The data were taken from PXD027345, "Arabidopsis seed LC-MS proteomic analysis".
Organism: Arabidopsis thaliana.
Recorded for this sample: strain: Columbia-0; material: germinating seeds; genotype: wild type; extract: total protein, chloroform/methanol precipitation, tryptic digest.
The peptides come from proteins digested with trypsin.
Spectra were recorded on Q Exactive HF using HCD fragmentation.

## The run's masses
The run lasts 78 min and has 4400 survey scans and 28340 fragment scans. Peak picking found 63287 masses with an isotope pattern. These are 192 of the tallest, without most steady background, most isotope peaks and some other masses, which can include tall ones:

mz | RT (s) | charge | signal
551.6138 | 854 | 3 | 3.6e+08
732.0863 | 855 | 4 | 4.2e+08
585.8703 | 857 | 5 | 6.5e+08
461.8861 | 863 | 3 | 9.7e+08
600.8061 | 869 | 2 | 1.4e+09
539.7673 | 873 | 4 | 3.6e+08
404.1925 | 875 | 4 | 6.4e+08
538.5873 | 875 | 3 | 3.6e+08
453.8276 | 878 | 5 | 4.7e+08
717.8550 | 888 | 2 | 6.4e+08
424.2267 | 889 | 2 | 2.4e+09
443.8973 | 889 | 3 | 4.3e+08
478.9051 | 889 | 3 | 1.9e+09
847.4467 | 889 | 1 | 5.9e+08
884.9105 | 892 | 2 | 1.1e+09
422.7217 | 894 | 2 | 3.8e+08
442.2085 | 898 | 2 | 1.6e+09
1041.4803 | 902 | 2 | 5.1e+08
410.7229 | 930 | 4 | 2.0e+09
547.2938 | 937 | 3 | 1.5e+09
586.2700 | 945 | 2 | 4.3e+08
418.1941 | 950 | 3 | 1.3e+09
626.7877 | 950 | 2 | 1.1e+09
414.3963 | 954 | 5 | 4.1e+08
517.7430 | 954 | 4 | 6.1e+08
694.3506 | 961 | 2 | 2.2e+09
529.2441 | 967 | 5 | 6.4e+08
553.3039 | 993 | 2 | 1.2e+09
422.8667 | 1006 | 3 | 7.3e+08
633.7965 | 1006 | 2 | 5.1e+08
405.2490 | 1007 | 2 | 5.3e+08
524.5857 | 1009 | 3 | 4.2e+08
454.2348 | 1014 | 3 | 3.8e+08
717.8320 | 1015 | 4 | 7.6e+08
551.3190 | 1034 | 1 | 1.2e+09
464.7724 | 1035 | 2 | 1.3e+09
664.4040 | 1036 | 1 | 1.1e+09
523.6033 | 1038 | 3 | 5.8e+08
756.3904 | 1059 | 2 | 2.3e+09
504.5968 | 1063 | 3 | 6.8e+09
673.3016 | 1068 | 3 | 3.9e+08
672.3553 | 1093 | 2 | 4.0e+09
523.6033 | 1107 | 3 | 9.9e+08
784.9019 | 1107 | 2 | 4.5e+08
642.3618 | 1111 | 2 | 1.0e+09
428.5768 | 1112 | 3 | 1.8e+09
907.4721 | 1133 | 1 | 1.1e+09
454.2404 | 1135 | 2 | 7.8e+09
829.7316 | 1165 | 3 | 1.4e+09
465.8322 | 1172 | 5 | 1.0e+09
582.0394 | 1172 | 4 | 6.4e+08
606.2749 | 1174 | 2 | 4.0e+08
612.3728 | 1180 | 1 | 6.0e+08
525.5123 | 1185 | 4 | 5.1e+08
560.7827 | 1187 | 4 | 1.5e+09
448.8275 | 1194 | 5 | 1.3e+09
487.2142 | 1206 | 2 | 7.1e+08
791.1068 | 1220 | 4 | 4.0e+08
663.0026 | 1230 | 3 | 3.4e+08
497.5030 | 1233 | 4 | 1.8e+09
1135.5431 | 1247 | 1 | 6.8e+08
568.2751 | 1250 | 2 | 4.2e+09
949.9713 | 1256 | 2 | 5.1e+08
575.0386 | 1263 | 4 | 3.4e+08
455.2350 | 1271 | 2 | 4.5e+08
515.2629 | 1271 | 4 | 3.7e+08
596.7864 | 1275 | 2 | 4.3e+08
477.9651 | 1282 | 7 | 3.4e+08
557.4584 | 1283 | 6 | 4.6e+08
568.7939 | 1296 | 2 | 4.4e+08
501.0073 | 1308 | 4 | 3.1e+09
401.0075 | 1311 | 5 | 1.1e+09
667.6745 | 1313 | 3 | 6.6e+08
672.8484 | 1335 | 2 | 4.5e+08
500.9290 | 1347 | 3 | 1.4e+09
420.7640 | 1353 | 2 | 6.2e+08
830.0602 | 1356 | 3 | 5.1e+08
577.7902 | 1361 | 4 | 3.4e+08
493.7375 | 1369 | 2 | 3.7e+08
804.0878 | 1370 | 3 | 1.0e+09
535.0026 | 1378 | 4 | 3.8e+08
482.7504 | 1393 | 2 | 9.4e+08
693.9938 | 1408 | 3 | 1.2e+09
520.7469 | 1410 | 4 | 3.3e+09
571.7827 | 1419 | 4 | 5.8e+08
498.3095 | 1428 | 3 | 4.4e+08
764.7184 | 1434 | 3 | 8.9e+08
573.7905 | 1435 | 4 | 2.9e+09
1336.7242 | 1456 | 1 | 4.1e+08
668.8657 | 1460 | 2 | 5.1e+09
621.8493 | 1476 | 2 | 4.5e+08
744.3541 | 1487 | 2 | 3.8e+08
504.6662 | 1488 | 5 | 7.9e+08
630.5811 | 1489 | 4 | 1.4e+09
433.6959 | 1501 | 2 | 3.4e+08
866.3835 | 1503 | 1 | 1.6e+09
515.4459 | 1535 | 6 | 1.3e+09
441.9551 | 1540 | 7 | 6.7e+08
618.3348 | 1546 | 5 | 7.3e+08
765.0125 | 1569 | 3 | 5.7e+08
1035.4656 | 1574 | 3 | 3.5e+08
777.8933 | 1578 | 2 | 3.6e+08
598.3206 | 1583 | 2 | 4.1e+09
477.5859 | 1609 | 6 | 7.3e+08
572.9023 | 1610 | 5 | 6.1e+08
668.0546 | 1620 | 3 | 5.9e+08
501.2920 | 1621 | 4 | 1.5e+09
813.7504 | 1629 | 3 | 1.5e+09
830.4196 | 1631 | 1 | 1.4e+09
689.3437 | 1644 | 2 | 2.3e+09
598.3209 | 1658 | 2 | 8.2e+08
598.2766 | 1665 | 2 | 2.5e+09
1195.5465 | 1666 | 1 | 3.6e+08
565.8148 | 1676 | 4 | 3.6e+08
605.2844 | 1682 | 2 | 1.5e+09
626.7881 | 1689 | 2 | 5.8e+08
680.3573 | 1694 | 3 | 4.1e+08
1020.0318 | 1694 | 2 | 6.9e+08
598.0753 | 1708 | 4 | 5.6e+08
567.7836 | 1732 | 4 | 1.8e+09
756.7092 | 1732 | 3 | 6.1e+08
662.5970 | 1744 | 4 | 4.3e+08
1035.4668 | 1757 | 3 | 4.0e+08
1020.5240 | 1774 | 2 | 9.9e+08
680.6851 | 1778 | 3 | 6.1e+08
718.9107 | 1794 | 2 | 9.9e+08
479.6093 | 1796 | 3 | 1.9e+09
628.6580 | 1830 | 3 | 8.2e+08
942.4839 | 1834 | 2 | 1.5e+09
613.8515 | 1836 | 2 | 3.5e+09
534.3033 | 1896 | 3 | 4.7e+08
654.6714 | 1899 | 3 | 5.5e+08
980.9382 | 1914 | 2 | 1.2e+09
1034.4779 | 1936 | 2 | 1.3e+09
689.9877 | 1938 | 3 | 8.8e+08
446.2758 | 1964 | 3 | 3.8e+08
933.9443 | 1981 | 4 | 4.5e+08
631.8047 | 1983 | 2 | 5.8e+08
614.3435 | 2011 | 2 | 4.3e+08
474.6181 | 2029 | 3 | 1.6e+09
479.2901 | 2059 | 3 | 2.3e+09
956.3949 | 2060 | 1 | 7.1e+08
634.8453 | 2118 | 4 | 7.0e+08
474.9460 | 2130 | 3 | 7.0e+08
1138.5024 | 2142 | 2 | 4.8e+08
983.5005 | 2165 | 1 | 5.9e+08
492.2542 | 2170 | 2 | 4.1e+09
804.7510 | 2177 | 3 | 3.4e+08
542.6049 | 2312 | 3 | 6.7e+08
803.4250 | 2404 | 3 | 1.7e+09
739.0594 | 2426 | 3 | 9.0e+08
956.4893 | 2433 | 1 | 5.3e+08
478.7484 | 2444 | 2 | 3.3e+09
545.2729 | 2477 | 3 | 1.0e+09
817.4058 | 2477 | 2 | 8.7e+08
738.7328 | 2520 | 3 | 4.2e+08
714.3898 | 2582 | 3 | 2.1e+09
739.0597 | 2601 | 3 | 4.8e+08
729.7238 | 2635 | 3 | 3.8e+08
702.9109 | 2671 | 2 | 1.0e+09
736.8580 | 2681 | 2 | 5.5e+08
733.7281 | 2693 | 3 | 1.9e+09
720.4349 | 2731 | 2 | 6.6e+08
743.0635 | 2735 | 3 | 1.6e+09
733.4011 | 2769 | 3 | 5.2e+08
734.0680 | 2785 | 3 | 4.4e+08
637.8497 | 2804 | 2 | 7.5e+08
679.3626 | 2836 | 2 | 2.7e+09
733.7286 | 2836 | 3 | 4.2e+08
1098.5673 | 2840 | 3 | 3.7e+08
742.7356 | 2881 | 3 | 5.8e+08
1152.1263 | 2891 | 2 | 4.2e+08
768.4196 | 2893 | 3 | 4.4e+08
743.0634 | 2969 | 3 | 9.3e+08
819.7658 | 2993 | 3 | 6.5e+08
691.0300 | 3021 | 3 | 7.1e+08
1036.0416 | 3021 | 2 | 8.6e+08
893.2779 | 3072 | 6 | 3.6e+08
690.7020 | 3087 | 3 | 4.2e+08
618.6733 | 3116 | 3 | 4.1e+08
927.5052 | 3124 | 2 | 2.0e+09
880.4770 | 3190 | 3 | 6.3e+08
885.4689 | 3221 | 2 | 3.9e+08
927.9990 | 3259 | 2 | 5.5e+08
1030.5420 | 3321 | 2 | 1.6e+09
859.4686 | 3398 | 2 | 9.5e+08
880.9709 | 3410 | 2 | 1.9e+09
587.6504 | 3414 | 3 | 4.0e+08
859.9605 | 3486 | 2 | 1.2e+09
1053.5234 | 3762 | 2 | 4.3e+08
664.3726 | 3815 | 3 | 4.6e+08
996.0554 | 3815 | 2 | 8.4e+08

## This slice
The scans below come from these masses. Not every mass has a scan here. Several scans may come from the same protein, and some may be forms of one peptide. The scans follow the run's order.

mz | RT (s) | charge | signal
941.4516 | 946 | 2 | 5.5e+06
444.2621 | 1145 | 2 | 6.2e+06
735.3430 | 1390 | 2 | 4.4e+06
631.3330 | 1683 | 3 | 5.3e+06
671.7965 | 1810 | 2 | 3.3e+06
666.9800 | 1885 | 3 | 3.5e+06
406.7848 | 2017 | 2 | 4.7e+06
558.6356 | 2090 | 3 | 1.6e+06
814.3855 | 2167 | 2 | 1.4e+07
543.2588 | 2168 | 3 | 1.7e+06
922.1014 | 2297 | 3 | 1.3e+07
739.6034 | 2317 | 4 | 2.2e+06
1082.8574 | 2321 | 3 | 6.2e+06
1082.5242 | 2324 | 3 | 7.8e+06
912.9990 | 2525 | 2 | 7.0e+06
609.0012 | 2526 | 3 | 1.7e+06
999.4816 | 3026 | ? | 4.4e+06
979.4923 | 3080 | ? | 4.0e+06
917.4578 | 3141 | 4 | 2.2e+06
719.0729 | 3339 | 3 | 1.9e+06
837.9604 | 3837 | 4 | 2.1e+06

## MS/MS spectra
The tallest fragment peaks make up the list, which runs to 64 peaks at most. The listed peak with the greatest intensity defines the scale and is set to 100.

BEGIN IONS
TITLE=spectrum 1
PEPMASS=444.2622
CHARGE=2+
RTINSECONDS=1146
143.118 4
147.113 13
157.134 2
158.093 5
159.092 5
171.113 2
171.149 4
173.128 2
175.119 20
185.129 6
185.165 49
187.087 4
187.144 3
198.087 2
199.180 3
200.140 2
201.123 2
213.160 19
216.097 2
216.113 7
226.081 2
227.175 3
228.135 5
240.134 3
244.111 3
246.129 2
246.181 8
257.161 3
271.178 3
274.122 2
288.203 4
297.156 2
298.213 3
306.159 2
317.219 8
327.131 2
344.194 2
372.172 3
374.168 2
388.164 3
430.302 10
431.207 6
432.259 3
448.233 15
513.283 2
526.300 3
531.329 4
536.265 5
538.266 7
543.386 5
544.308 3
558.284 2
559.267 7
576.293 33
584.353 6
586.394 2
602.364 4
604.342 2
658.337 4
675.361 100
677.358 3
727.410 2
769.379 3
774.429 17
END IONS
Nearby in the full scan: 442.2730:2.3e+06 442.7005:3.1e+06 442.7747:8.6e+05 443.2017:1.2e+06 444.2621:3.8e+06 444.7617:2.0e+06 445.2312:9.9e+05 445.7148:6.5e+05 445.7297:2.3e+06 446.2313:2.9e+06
Labelled peaks:
  175.119 y(1)
  288.203 y(2)
  448.233 y(3)
  576.293 y(4)
  675.361 y(5)
  774.429 y(6)
  213.160 b(2)
  158.093 y(1)-17
  271.178 y(2)-17
  431.207 y(3)-17
  558.284 y(4)-18
  559.267 y(4)-17
  658.337 y(5)-17
  185.165 a(2)
  200.140 int VQ-28
  228.135 int VQ
  246.129 int C(cam)L-28
  274.122 int C(cam)L
  388.164 int VQC(cam)
Peptide matches: {"LVVQC(cam)LR": "very high"}

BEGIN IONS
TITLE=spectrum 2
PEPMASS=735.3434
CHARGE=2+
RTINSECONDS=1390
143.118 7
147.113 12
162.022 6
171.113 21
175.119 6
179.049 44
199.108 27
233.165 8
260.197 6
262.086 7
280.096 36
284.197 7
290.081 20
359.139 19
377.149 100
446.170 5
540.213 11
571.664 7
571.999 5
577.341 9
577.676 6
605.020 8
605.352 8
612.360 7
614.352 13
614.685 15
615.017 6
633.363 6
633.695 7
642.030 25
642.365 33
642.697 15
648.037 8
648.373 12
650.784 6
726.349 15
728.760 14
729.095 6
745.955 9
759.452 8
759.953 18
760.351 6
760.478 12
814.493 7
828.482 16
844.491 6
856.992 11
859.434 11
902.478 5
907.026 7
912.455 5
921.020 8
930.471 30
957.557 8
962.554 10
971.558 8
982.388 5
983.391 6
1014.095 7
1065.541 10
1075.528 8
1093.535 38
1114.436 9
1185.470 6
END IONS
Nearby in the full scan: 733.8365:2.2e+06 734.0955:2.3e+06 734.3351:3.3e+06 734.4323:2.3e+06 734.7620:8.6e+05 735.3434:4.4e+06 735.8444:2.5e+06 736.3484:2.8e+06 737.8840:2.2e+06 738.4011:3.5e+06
Labelled peaks:
  179.049 y(1)
  280.096 y(2)
  377.149 y(3)
  540.213 y(4)
  859.434 b(8)
  930.471 b(9)
  1093.535 b(10)
  262.086 y(2)-18
  359.139 y(3)-18
  912.455 b(9)-18
  1075.528 b(10)-18
  902.478 a(9)
  1065.541 a(10)
  446.170 int AC(cam)DV
Peptide matches: {"KTLAAC(cam)DVAYPTC(cam)": "very high"}

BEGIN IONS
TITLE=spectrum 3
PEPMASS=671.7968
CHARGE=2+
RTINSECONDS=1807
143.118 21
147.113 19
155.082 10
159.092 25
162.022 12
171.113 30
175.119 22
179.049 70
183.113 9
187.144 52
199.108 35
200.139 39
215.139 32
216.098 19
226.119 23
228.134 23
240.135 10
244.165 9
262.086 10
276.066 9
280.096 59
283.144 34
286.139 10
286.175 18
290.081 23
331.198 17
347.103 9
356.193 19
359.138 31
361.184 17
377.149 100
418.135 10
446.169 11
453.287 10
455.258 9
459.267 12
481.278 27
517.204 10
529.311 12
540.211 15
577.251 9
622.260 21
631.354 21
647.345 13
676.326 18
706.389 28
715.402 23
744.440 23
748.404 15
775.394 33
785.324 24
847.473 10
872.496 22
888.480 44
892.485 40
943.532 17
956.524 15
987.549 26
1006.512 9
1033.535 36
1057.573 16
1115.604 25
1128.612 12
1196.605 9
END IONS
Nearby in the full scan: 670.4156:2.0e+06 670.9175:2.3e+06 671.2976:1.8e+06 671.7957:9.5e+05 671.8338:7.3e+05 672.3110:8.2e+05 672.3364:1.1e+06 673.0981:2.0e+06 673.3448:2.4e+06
Labelled peaks:
  179.049 y(1)
  280.096 y(2)
  377.149 y(3)
  540.211 y(4)
  215.139 b(2)
  286.175 b(3)
  262.086 y(2)-18
  359.138 y(3)-18
  187.144 a(2)
  286.139 int DVA
  347.103 int AC(cam)D
  446.169 int AC(cam)DV
Peptide matches: {"TLAAC(cam)DVAYPTC(cam) at M+1": "very high"}

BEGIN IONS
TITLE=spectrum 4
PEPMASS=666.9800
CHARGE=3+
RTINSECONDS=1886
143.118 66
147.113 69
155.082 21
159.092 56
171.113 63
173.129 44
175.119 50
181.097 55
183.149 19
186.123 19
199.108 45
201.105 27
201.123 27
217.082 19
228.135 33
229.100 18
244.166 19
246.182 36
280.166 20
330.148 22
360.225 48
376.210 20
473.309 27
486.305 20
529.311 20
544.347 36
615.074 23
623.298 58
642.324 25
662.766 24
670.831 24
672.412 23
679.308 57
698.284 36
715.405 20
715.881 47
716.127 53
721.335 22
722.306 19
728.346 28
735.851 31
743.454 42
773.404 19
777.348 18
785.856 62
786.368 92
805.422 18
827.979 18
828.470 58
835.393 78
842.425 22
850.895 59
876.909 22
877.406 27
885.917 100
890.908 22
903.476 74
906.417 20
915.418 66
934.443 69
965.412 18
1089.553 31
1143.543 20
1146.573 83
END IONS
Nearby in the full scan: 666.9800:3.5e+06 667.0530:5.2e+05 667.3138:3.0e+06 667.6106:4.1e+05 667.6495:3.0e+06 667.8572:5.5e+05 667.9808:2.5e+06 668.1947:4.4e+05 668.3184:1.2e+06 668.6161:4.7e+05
Labelled peaks:
  147.113 y(1)
  246.182 y(2)
  360.225 y(3)
  473.309 y(4)
  544.347 y(5)
  903.476 y(8)
  1089.553 y(9)
  1146.573 y(10)
  642.324 y(11)^2+
  670.831 y(12)^2+
  728.346 y(13)^2+
  785.856 y(14)^2+
  835.393 y(15)^2+
  885.917 y(16)^2+
  934.443 y(17)^2+
  623.298 y(17)^3+
  229.100 b(2)
  330.148 b(3)
  777.348 y(14)-17^2+
  876.909 y(16)-18^2+
  877.406 y(16)-17^2+
  698.284 b(7)-18
  201.105 a(2)
  171.113 int PT-28
  173.129 int TV-28
  181.097 int PT-18
  199.108 int PT
  201.123 int TV
  228.135 int LN
  159.092 immonium W
Peptide matches: {"MPTVDDGHGWC(cam)AQALNVK": "very high"}

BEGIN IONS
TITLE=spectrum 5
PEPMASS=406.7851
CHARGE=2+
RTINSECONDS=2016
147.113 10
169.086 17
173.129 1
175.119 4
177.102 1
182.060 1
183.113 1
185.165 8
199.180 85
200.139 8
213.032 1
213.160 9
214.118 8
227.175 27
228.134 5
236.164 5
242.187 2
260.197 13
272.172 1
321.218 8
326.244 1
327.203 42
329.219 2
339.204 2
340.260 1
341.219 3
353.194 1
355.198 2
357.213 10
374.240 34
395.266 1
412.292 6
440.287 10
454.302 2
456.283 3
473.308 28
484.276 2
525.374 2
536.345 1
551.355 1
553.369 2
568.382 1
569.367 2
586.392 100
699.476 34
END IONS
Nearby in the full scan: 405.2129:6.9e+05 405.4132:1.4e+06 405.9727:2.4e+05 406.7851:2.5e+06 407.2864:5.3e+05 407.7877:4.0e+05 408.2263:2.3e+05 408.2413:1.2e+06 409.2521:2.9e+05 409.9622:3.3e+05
Labelled peaks:
  147.113 y(1)
  260.197 y(2)
  374.240 y(3)
  473.308 y(4)
  586.392 y(5)
  699.476 y(6)
  227.175 b(2)
  340.260 b(3)
  553.369 b(5)
  242.187 y(2)-18
  357.213 y(3)-17
  456.283 y(4)-17
  569.367 y(5)-17
  536.345 b(5)-17
  199.180 a(2)
  525.374 a(5)
  185.165 int LV-28
  200.139 int NL-28
  213.160 int LV
  214.118 int VN
  228.134 int NL
  326.244 int LLV
  327.203 int LVN
  440.287 int LLVN
Peptide matches: {"LLLVNLK": "low", "LLIVNLK": "low"}

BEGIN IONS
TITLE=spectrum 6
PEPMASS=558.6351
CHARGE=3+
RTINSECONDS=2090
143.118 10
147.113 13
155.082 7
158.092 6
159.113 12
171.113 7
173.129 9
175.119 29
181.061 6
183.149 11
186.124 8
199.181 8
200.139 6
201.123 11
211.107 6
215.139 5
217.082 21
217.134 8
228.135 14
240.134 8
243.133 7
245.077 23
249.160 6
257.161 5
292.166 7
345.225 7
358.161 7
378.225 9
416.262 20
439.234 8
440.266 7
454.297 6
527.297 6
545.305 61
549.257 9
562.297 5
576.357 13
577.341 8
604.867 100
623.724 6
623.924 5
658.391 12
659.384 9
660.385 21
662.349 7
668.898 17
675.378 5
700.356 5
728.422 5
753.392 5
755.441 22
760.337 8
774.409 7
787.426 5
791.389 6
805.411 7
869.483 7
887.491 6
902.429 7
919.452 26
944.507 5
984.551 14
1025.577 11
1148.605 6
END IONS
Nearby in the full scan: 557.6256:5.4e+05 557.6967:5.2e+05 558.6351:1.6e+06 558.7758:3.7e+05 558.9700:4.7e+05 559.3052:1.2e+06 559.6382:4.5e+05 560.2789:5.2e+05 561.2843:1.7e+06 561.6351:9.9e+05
Labelled peaks:
  175.119 y(1)
  345.225 y(3)
  416.262 y(4)
  545.305 y(5)
  658.391 y(6)
  755.441 y(7)
  378.225 y(7)^2+
  869.483 y(8)
  1025.577 y(10)
  577.341 y(11)^2+
  245.077 b(2)
  358.161 b(3)
  805.411 b(7)
  919.452 b(8)
  158.092 y(1)-17
  257.161 y(2)-17
  527.297 y(5)-18
  902.429 b(8)-17
  217.082 a(2)
Peptide matches: {"DEIYKGVNPLEAAVR": "very high"}

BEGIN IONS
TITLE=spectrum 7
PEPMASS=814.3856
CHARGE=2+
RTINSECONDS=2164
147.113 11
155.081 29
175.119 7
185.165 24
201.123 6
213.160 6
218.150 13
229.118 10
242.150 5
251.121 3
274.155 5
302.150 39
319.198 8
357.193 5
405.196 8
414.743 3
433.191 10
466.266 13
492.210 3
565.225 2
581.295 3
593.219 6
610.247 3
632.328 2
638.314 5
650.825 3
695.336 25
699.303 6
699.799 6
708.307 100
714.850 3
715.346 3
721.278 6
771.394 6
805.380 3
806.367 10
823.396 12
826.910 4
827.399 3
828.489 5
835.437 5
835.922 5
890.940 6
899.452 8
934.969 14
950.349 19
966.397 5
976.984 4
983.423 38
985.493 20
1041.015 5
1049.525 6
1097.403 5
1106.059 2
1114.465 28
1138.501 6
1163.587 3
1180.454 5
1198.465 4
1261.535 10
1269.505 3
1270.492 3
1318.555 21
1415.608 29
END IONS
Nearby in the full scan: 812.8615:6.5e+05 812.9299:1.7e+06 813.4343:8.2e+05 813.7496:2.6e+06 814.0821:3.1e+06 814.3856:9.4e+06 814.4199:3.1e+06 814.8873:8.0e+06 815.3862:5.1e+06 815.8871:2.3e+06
Labelled peaks:
  147.113 y(1)
  218.150 y(2)
  319.198 y(3)
  466.266 y(4)
  581.295 y(5)
  638.314 y(6)
  695.336 y(7)
  823.396 y(8)
  983.423 y(9)
  1114.465 y(10)
  1261.535 y(11)
  1318.555 y(12)
  1415.608 y(13)
  708.307 y(13)^2+
  213.160 b(2)
  805.380 b(7)
  201.123 y(2)-17
  806.367 y(8)-17
  966.397 y(9)-17
  699.303 y(13)-18^2+
  699.799 y(13)-17^2+
  185.165 a(2)
  155.081 int PG
  302.150 int PGF
  433.191 int PGFM
  593.219 int PGFMC(cam)
  721.278 int PGFMC(cam)Q
Peptide matches: {"VIPGFMC(cam)QGGDFTAK": "very high"}

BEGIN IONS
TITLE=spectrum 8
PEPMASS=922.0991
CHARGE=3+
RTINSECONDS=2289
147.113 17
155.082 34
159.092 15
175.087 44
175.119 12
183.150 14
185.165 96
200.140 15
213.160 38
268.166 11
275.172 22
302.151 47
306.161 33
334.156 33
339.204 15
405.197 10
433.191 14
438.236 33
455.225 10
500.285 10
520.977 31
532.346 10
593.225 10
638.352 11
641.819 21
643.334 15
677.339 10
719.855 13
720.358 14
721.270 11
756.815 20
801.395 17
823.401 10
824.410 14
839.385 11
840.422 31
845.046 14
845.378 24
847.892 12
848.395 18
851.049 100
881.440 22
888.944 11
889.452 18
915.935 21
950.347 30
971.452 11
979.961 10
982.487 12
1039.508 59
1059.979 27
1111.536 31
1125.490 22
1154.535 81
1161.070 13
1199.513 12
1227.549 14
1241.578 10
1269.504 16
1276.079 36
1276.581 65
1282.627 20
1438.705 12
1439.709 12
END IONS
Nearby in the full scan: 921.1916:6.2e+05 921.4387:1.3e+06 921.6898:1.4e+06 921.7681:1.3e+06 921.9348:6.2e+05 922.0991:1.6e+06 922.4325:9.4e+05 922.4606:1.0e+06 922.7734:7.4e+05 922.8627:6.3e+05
Labelled peaks:
  147.113 y(1)
  275.172 y(3)
  438.236 y(4)
  638.352 y(6)
  824.410 y(8)
  881.440 y(9)
  982.487 y(10)
  1039.508 y(11)
  1154.535 y(12)
  1282.627 y(13)
  641.819 y(13)^2+
  677.339 y(14)^2+
  801.395 y(16)^2+
  915.935 y(19)^2+
  979.961 y(20)^2+
  1059.979 y(21)^2+
  1125.490 y(22)^2+
  1227.549 y(24)^2+
  1276.079 y(25)^2+
  851.049 y(25)^3+
  213.160 b(2)
  200.140 y(2)-18
  971.452 y(20)-17^2+
  185.165 a(2)
  155.082 int PG
  268.166 int IPG
  302.151 int PGF
  433.191 int PGFM
  593.225 int PGFMC(cam)
  1276.581 y(25)^2+ iso1
Peptide matches: {"VIPGFMC(cam)QGGDFTAKN(deam)GTGGESIYGAK at M+1": "high"}

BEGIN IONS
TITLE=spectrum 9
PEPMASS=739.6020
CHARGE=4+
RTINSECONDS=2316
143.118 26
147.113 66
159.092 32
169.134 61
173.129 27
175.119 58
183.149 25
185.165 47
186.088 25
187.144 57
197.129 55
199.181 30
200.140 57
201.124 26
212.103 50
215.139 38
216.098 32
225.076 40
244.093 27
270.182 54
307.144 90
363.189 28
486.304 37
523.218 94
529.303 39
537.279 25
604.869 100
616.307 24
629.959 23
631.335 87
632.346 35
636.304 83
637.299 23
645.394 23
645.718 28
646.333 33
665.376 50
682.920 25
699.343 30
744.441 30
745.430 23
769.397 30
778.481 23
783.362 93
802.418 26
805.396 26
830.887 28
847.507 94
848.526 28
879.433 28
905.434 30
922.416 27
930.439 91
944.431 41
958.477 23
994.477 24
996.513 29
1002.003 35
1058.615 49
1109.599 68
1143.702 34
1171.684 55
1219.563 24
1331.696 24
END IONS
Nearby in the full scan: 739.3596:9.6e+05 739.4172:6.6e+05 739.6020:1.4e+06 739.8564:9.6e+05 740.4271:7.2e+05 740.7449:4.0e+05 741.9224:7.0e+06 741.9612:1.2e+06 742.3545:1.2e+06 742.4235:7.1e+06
Labelled peaks:
  147.113 y(1)
  363.189 y(3)
  523.218 y(4)
  636.304 y(5)
  930.439 y(7)
  665.376 b(7)
  905.434 b(19)^2+
  186.088 int GAG
Peptide matches: {"KHTGAGILSMAN(deam)SGPNTNGSQFFIC(cam)TDK at M+1": "moderate"}

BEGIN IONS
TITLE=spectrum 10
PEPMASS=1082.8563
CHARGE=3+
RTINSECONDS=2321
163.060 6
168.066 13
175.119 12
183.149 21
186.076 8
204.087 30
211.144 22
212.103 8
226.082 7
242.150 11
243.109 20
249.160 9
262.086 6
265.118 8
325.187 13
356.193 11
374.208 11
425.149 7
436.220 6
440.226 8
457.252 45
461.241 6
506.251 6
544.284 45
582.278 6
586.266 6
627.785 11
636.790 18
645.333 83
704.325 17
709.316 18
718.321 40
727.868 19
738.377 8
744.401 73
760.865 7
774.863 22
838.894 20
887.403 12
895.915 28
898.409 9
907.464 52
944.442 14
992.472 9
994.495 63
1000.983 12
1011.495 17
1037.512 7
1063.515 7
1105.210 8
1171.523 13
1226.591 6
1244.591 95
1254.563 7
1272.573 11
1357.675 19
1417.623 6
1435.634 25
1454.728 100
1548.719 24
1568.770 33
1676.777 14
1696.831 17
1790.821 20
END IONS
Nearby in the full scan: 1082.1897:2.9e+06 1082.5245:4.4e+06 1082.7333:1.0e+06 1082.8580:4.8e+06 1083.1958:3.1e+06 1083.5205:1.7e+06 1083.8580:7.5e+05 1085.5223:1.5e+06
Labelled peaks:
  175.119 y(1)
  457.252 y(4)
  544.284 y(5)
  645.333 y(6)
  744.401 y(7)
  907.464 y(8)
  994.495 y(9)
  1244.591 y(11)
  1357.675 y(12)
  1454.728 y(13)
  727.868 y(13)^2+
  1568.770 y(14)
  1696.831 y(15)
  1037.512 y(18)^2+
  738.377 b(6)
  898.409 b(7)
  1011.495 b(8)
  506.251 b(8)^2+
  1171.523 b(9)
  586.266 b(9)^2+
  1272.573 b(10)
  636.790 b(10)^2+
  1435.634 b(11)
  718.321 b(11)^2+
  1548.719 b(12)
  774.863 b(12)^2+
  1676.777 b(13)
  838.894 b(13)^2+
  1790.821 b(14)
  895.915 b(14)^2+
  944.442 b(15)^2+
  1000.983 b(16)^2+
  440.226 y(4)-17
  1063.515 y(10)-18
  1226.591 y(11)-18
  1254.563 b(10)-18
  627.785 b(10)-18^2+
  1417.623 b(11)-18
  709.316 b(11)-18^2+
  887.403 b(14)-17^2+
  992.472 b(16)-17^2+
  183.149 int PL-28
  211.144 int PL
  212.103 int NP
  242.150 int IQ
  243.109 int QN
  262.086 int TC(cam)
  265.118 int TY
  325.187 int NPL
  356.193 int IQN
  374.208 int PLY
  425.149 int C(cam)TY
  461.241 int PLYS
Peptide matches: {"LKEHETC(cam)LC(cam)TYIQNPLYSSYVTSPNAR at M+2": "very high"}

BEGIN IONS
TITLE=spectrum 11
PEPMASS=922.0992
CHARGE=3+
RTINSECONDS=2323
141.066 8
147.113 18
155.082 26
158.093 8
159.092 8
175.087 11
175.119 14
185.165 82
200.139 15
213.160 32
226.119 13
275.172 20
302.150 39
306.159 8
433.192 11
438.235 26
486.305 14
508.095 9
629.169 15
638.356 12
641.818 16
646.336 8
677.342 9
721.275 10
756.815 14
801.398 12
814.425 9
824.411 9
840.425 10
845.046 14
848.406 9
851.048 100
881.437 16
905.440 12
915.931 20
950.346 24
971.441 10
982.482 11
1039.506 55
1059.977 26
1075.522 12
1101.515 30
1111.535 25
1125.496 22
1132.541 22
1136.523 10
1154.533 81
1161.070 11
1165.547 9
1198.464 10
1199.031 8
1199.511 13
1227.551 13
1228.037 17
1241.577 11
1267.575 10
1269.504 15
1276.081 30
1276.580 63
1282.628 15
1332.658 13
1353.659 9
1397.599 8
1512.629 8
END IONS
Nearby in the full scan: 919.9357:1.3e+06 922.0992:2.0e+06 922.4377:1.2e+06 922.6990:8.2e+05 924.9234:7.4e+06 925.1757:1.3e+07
Labelled peaks:
  147.113 y(1)
  275.172 y(3)
  438.235 y(4)
  638.356 y(6)
  824.411 y(8)
  881.437 y(9)
  982.482 y(10)
  1039.506 y(11)
  1154.533 y(12)
  1282.628 y(13)
  641.818 y(13)^2+
  1353.659 y(14)
  677.342 y(14)^2+
  801.398 y(16)^2+
  915.931 y(19)^2+
  1059.977 y(21)^2+
  1125.496 y(22)^2+
  1199.031 y(23)^2+
  851.048 y(25)^3+
  213.160 b(2)
  200.139 y(2)-18
  1136.523 y(12)-18
  971.441 y(20)-17^2+
  185.165 a(2)
  155.082 int PG
  302.150 int PGF
  433.192 int PGFM
  721.275 int PGFMC(cam)Q
Peptide matches: {"VIPGFMC(cam)QGGDFTAKN(deam)GTGGESIYGAK at M+1": "high"}

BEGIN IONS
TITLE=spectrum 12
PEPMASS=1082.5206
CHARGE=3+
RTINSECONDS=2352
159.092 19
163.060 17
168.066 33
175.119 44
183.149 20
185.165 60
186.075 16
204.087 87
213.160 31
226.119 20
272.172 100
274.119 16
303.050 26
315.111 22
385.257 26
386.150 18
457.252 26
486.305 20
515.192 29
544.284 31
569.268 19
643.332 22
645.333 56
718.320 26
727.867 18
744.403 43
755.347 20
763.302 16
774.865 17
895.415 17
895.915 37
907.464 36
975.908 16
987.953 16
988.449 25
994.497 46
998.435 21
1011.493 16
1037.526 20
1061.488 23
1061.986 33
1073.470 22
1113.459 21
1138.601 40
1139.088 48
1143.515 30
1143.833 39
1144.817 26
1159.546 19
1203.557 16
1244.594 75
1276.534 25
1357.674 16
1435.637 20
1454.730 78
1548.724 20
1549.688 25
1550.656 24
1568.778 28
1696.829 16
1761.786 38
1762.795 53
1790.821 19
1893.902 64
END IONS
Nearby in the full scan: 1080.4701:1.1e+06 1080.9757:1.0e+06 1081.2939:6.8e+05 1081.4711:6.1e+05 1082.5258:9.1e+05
Labelled peaks:
  175.119 y(1)
  457.252 y(4)
  544.284 y(5)
  645.333 y(6)
  744.403 y(7)
  907.464 y(8)
  994.497 y(9)
  1244.594 y(11)
  1357.674 y(12)
  1454.730 y(13)
  727.867 y(13)^2+
  1568.778 y(14)
  1696.829 y(15)
  1037.526 y(18)^2+
  1011.493 b(8)
  1435.637 b(11)
  718.320 b(11)^2+
  1548.724 b(12)
  774.865 b(12)^2+
  1790.821 b(14)
  895.915 b(14)^2+
Peptide matches: {"LKEHETC(cam)LC(cam)TYIQNPLYSSYVTSPNAR at M+1": "very high"}

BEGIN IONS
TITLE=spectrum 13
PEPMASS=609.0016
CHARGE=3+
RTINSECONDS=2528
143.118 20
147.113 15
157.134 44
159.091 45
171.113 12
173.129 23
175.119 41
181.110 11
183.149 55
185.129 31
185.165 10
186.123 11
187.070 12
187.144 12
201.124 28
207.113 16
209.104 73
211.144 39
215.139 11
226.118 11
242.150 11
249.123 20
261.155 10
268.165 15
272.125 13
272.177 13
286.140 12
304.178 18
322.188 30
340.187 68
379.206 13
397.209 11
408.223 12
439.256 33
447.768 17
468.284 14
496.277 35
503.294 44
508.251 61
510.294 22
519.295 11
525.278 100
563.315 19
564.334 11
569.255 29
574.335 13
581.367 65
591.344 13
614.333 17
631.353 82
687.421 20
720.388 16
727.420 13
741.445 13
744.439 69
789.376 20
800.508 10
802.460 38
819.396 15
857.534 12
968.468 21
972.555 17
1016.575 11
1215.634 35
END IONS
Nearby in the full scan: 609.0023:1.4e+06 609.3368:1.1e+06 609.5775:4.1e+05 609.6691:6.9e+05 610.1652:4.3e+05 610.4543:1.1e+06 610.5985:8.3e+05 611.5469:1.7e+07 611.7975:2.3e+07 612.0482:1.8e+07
Labelled peaks:
  175.119 y(1)
  503.294 y(4)
  631.353 y(5)
  744.439 y(6)
  972.555 y(8)
  1215.634 y(11)
  185.129 b(2)
  968.468 b(11)
  186.123 y(3)-18^2+
  614.333 y(5)-17
  157.134 a(2)
  242.150 int LAG
  268.165 int PIG
  569.255 int PIGGED
Peptide matches: {"ALAGSPIGGEDILQNTIR": "high"}

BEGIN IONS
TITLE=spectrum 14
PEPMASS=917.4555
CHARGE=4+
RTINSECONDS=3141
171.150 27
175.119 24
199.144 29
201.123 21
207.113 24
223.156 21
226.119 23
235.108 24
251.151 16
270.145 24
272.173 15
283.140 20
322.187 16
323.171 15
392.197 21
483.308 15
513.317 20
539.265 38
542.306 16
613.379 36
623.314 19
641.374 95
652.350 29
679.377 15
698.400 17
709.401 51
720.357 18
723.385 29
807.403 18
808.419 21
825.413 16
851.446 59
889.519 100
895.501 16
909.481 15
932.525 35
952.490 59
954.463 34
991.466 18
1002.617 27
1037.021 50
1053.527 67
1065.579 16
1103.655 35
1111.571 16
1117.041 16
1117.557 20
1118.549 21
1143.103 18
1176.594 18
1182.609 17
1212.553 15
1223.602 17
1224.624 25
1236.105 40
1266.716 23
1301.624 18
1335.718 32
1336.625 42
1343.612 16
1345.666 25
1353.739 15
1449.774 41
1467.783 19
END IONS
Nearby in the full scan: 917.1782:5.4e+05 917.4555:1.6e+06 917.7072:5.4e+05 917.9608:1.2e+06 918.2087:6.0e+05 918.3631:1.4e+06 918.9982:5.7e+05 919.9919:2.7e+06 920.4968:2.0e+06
Labelled peaks:
  392.197 y(3)
  539.265 y(4)
  652.350 y(5)
  723.385 y(6)
  851.446 y(8)
  952.490 y(9)
  1065.579 y(10)
  1117.041 y(20)^2+
  1223.602 y(23)^2+
  235.108 b(2)
  825.413 b(7)
  954.463 b(8)
  1053.527 b(9)
  1236.105 b(23)^2+
  1301.624 b(24)^2+
  807.403 b(7)-18
  207.113 a(2)
  226.119 int PAG
  283.140 int PAGG
  322.187 int LAH
Peptide matches: {"SFVTFKDEVPAGGVSNQLAHEQEMLTGAAIFNMK": "high"}

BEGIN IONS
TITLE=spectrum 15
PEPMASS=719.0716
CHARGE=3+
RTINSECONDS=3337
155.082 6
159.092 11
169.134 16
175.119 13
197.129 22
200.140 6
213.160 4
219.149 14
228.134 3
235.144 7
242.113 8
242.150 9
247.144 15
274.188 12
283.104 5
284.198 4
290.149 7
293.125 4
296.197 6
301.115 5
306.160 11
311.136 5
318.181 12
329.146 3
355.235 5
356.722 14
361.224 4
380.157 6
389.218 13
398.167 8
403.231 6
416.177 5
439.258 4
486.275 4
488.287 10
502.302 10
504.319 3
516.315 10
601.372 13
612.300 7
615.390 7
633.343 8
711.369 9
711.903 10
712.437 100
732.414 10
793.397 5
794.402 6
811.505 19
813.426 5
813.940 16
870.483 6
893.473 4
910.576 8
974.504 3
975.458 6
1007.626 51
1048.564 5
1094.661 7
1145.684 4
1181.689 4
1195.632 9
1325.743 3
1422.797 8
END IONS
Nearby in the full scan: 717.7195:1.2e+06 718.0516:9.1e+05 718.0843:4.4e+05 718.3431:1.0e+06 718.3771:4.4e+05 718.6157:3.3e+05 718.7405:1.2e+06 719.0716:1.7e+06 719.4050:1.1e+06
Labelled peaks:
  175.119 y(1)
  274.188 y(2)
  403.231 y(3)
  516.315 y(4)
  712.437 y(6)
  356.722 y(6)^2+
  811.505 y(7)
  910.576 y(8)
  1007.626 y(9)
  504.319 y(9)^2+
  1094.661 y(10)
  1181.689 y(11)
  1325.743 y(13)
  1422.797 y(14)
  711.903 y(14)^2+
  247.144 b(2)
  318.181 b(3)
  389.218 b(4)
  488.287 b(5)
  601.372 b(6)
  732.414 b(7)
  219.149 a(2)
  361.224 a(4)
  155.082 int PG
  169.134 int PV-28
  197.129 int PV
  213.160 int VL
  242.113 int PGS
  242.150 int AAV
  284.198 int AVL
  290.149 int FAA
  296.197 int PVV
  329.146 int PGSS
  355.235 int AAVL
  416.177 int PGSSS
  439.258 int PVIE
Peptide matches: {"VFAAVLMPGSSSPVVPVIEVR at M+1": "very high"}

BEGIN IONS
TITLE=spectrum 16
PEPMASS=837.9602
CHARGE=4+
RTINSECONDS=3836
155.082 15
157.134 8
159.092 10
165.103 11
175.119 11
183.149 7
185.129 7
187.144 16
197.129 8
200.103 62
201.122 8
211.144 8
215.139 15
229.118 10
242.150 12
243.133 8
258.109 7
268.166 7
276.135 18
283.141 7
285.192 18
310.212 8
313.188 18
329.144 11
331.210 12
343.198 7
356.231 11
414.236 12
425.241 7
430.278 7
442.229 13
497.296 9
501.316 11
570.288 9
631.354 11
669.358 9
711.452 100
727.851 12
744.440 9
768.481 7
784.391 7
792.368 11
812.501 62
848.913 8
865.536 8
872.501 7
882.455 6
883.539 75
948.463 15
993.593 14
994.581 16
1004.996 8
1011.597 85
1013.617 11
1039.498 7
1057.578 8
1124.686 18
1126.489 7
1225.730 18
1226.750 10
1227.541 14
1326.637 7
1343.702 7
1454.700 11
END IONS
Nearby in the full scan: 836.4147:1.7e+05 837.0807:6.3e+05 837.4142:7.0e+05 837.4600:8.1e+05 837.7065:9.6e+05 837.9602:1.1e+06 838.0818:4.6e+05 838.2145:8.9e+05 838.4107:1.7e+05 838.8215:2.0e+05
Labelled peaks:
  175.119 y(1)
  331.210 y(3)
  430.278 y(4)
  501.316 y(5)
  711.452 y(7)
  356.231 y(7)^2+
  812.501 y(8)
  883.539 y(9)
  1011.597 y(10)
  1124.686 y(11)
  1225.730 y(12)
  200.103 b(3)
  313.188 b(4)
  442.229 b(5)
  570.288 b(7)
  669.358 b(8)
  948.463 b(20)^2+
  1004.996 b(21)^2+
  993.593 y(10)-18
  497.296 y(10)-18^2+
  285.192 a(4)
  414.236 a(5)
  157.134 int AL-28
  183.149 int PL-28
  185.129 int AL
  187.144 int LT-28
  197.129 int LT-18
  211.144 int PL
  215.139 int LT
  229.118 int LD
  242.150 int IQ
  243.133 int LE
  258.109 int EGA
  343.198 int TIQ
Peptide matches: {"GAALEGAVTSGIHDPFGSLDLLTIQATPLAVGVR at M+2": "very high"}

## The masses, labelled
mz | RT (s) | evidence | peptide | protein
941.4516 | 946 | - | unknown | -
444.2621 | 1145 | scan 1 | LVVQC(cam)LR | HSP70-8
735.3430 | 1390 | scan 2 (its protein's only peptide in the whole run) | KTLAAC(cam)DVAYPTC(cam) | MXA21.18 (rests on one peptide)
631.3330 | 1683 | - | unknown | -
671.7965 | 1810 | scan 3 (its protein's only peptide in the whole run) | TLAAC(cam)DVAYPTC(cam) at M+1 | MXA21.18 (rests on one peptide)
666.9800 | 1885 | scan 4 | MPTVDDGHGWC(cam)AQALNVK | HSP70-8
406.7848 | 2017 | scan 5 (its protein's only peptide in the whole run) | LLLVNLK (I or L uncertain) | At2g30620 (rests on one peptide)
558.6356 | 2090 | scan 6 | DEIYKGVNPLEAAVR | HSP70-8
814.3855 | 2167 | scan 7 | VIPGFMC(cam)QGGDFTAK | CYP18-4
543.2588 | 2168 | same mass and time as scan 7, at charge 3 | VIPGFMC(cam)QGGDFTAK | CYP18-4
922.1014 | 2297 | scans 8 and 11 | VIPGFMC(cam)QGGDFTAKN(deam)GTGGESIYGAK at M+1 | CYP18-4
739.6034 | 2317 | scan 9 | KHTGAGILSMAN(deam)SGPNTNGSQFFIC(cam)TDK at M+1 (uncertain) | CYP18-4, if the peptide is right
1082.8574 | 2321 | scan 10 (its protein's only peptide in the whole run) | LKEHETC(cam)LC(cam)TYIQNPLYSSYVTSPNAR at M+2 | MXA21.18 (rests on one peptide)
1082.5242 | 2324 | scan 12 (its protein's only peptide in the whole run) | LKEHETC(cam)LC(cam)TYIQNPLYSSYVTSPNAR at M+1 | MXA21.18 (rests on one peptide)
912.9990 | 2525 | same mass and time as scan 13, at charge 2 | ALAGSPIGGEDILQNTIR | HSP70-8
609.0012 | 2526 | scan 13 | ALAGSPIGGEDILQNTIR | HSP70-8
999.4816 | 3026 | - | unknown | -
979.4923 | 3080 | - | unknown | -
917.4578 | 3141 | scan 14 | SFVTFKDEVPAGGVSNQLAHEQEMLTGAAIFNMK | HSP70-8
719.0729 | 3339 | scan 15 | VFAAVLMPGSSSPVVPVIEVR at M+1 | HSP70-8
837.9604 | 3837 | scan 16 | GAALEGAVTSGIHDPFGSLDLLTIQATPLAVGVR at M+2 | HSP70-8

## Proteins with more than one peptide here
- Scans 1, 4, 6, 13, 14, 15 and 16: 7 peptides of Heat shock 70 kDa protein 8 (HSP70-8, Q9SKY8). These scans cover residues 64-97, 256-273, 338-344, 379-427 and 511-549 of its 563 residues.
- Scans 2, 3, 10 and 12: 3 peptides of Bifunctional inhibitor/lipid-transfer protein/seed storage 2S albumin superfamily protein (MXA21.18, Q9FF40). These scans cover residues 64-103 of its 103 residues.
- Scans 7, 8 and 11: 2 peptides of Peptidyl-prolyl cis-trans isomerase CYP18-4 (CYP18-4, Q42406). These scans cover residues 63-89 of its 172 residues. Scan 9 may belong here too.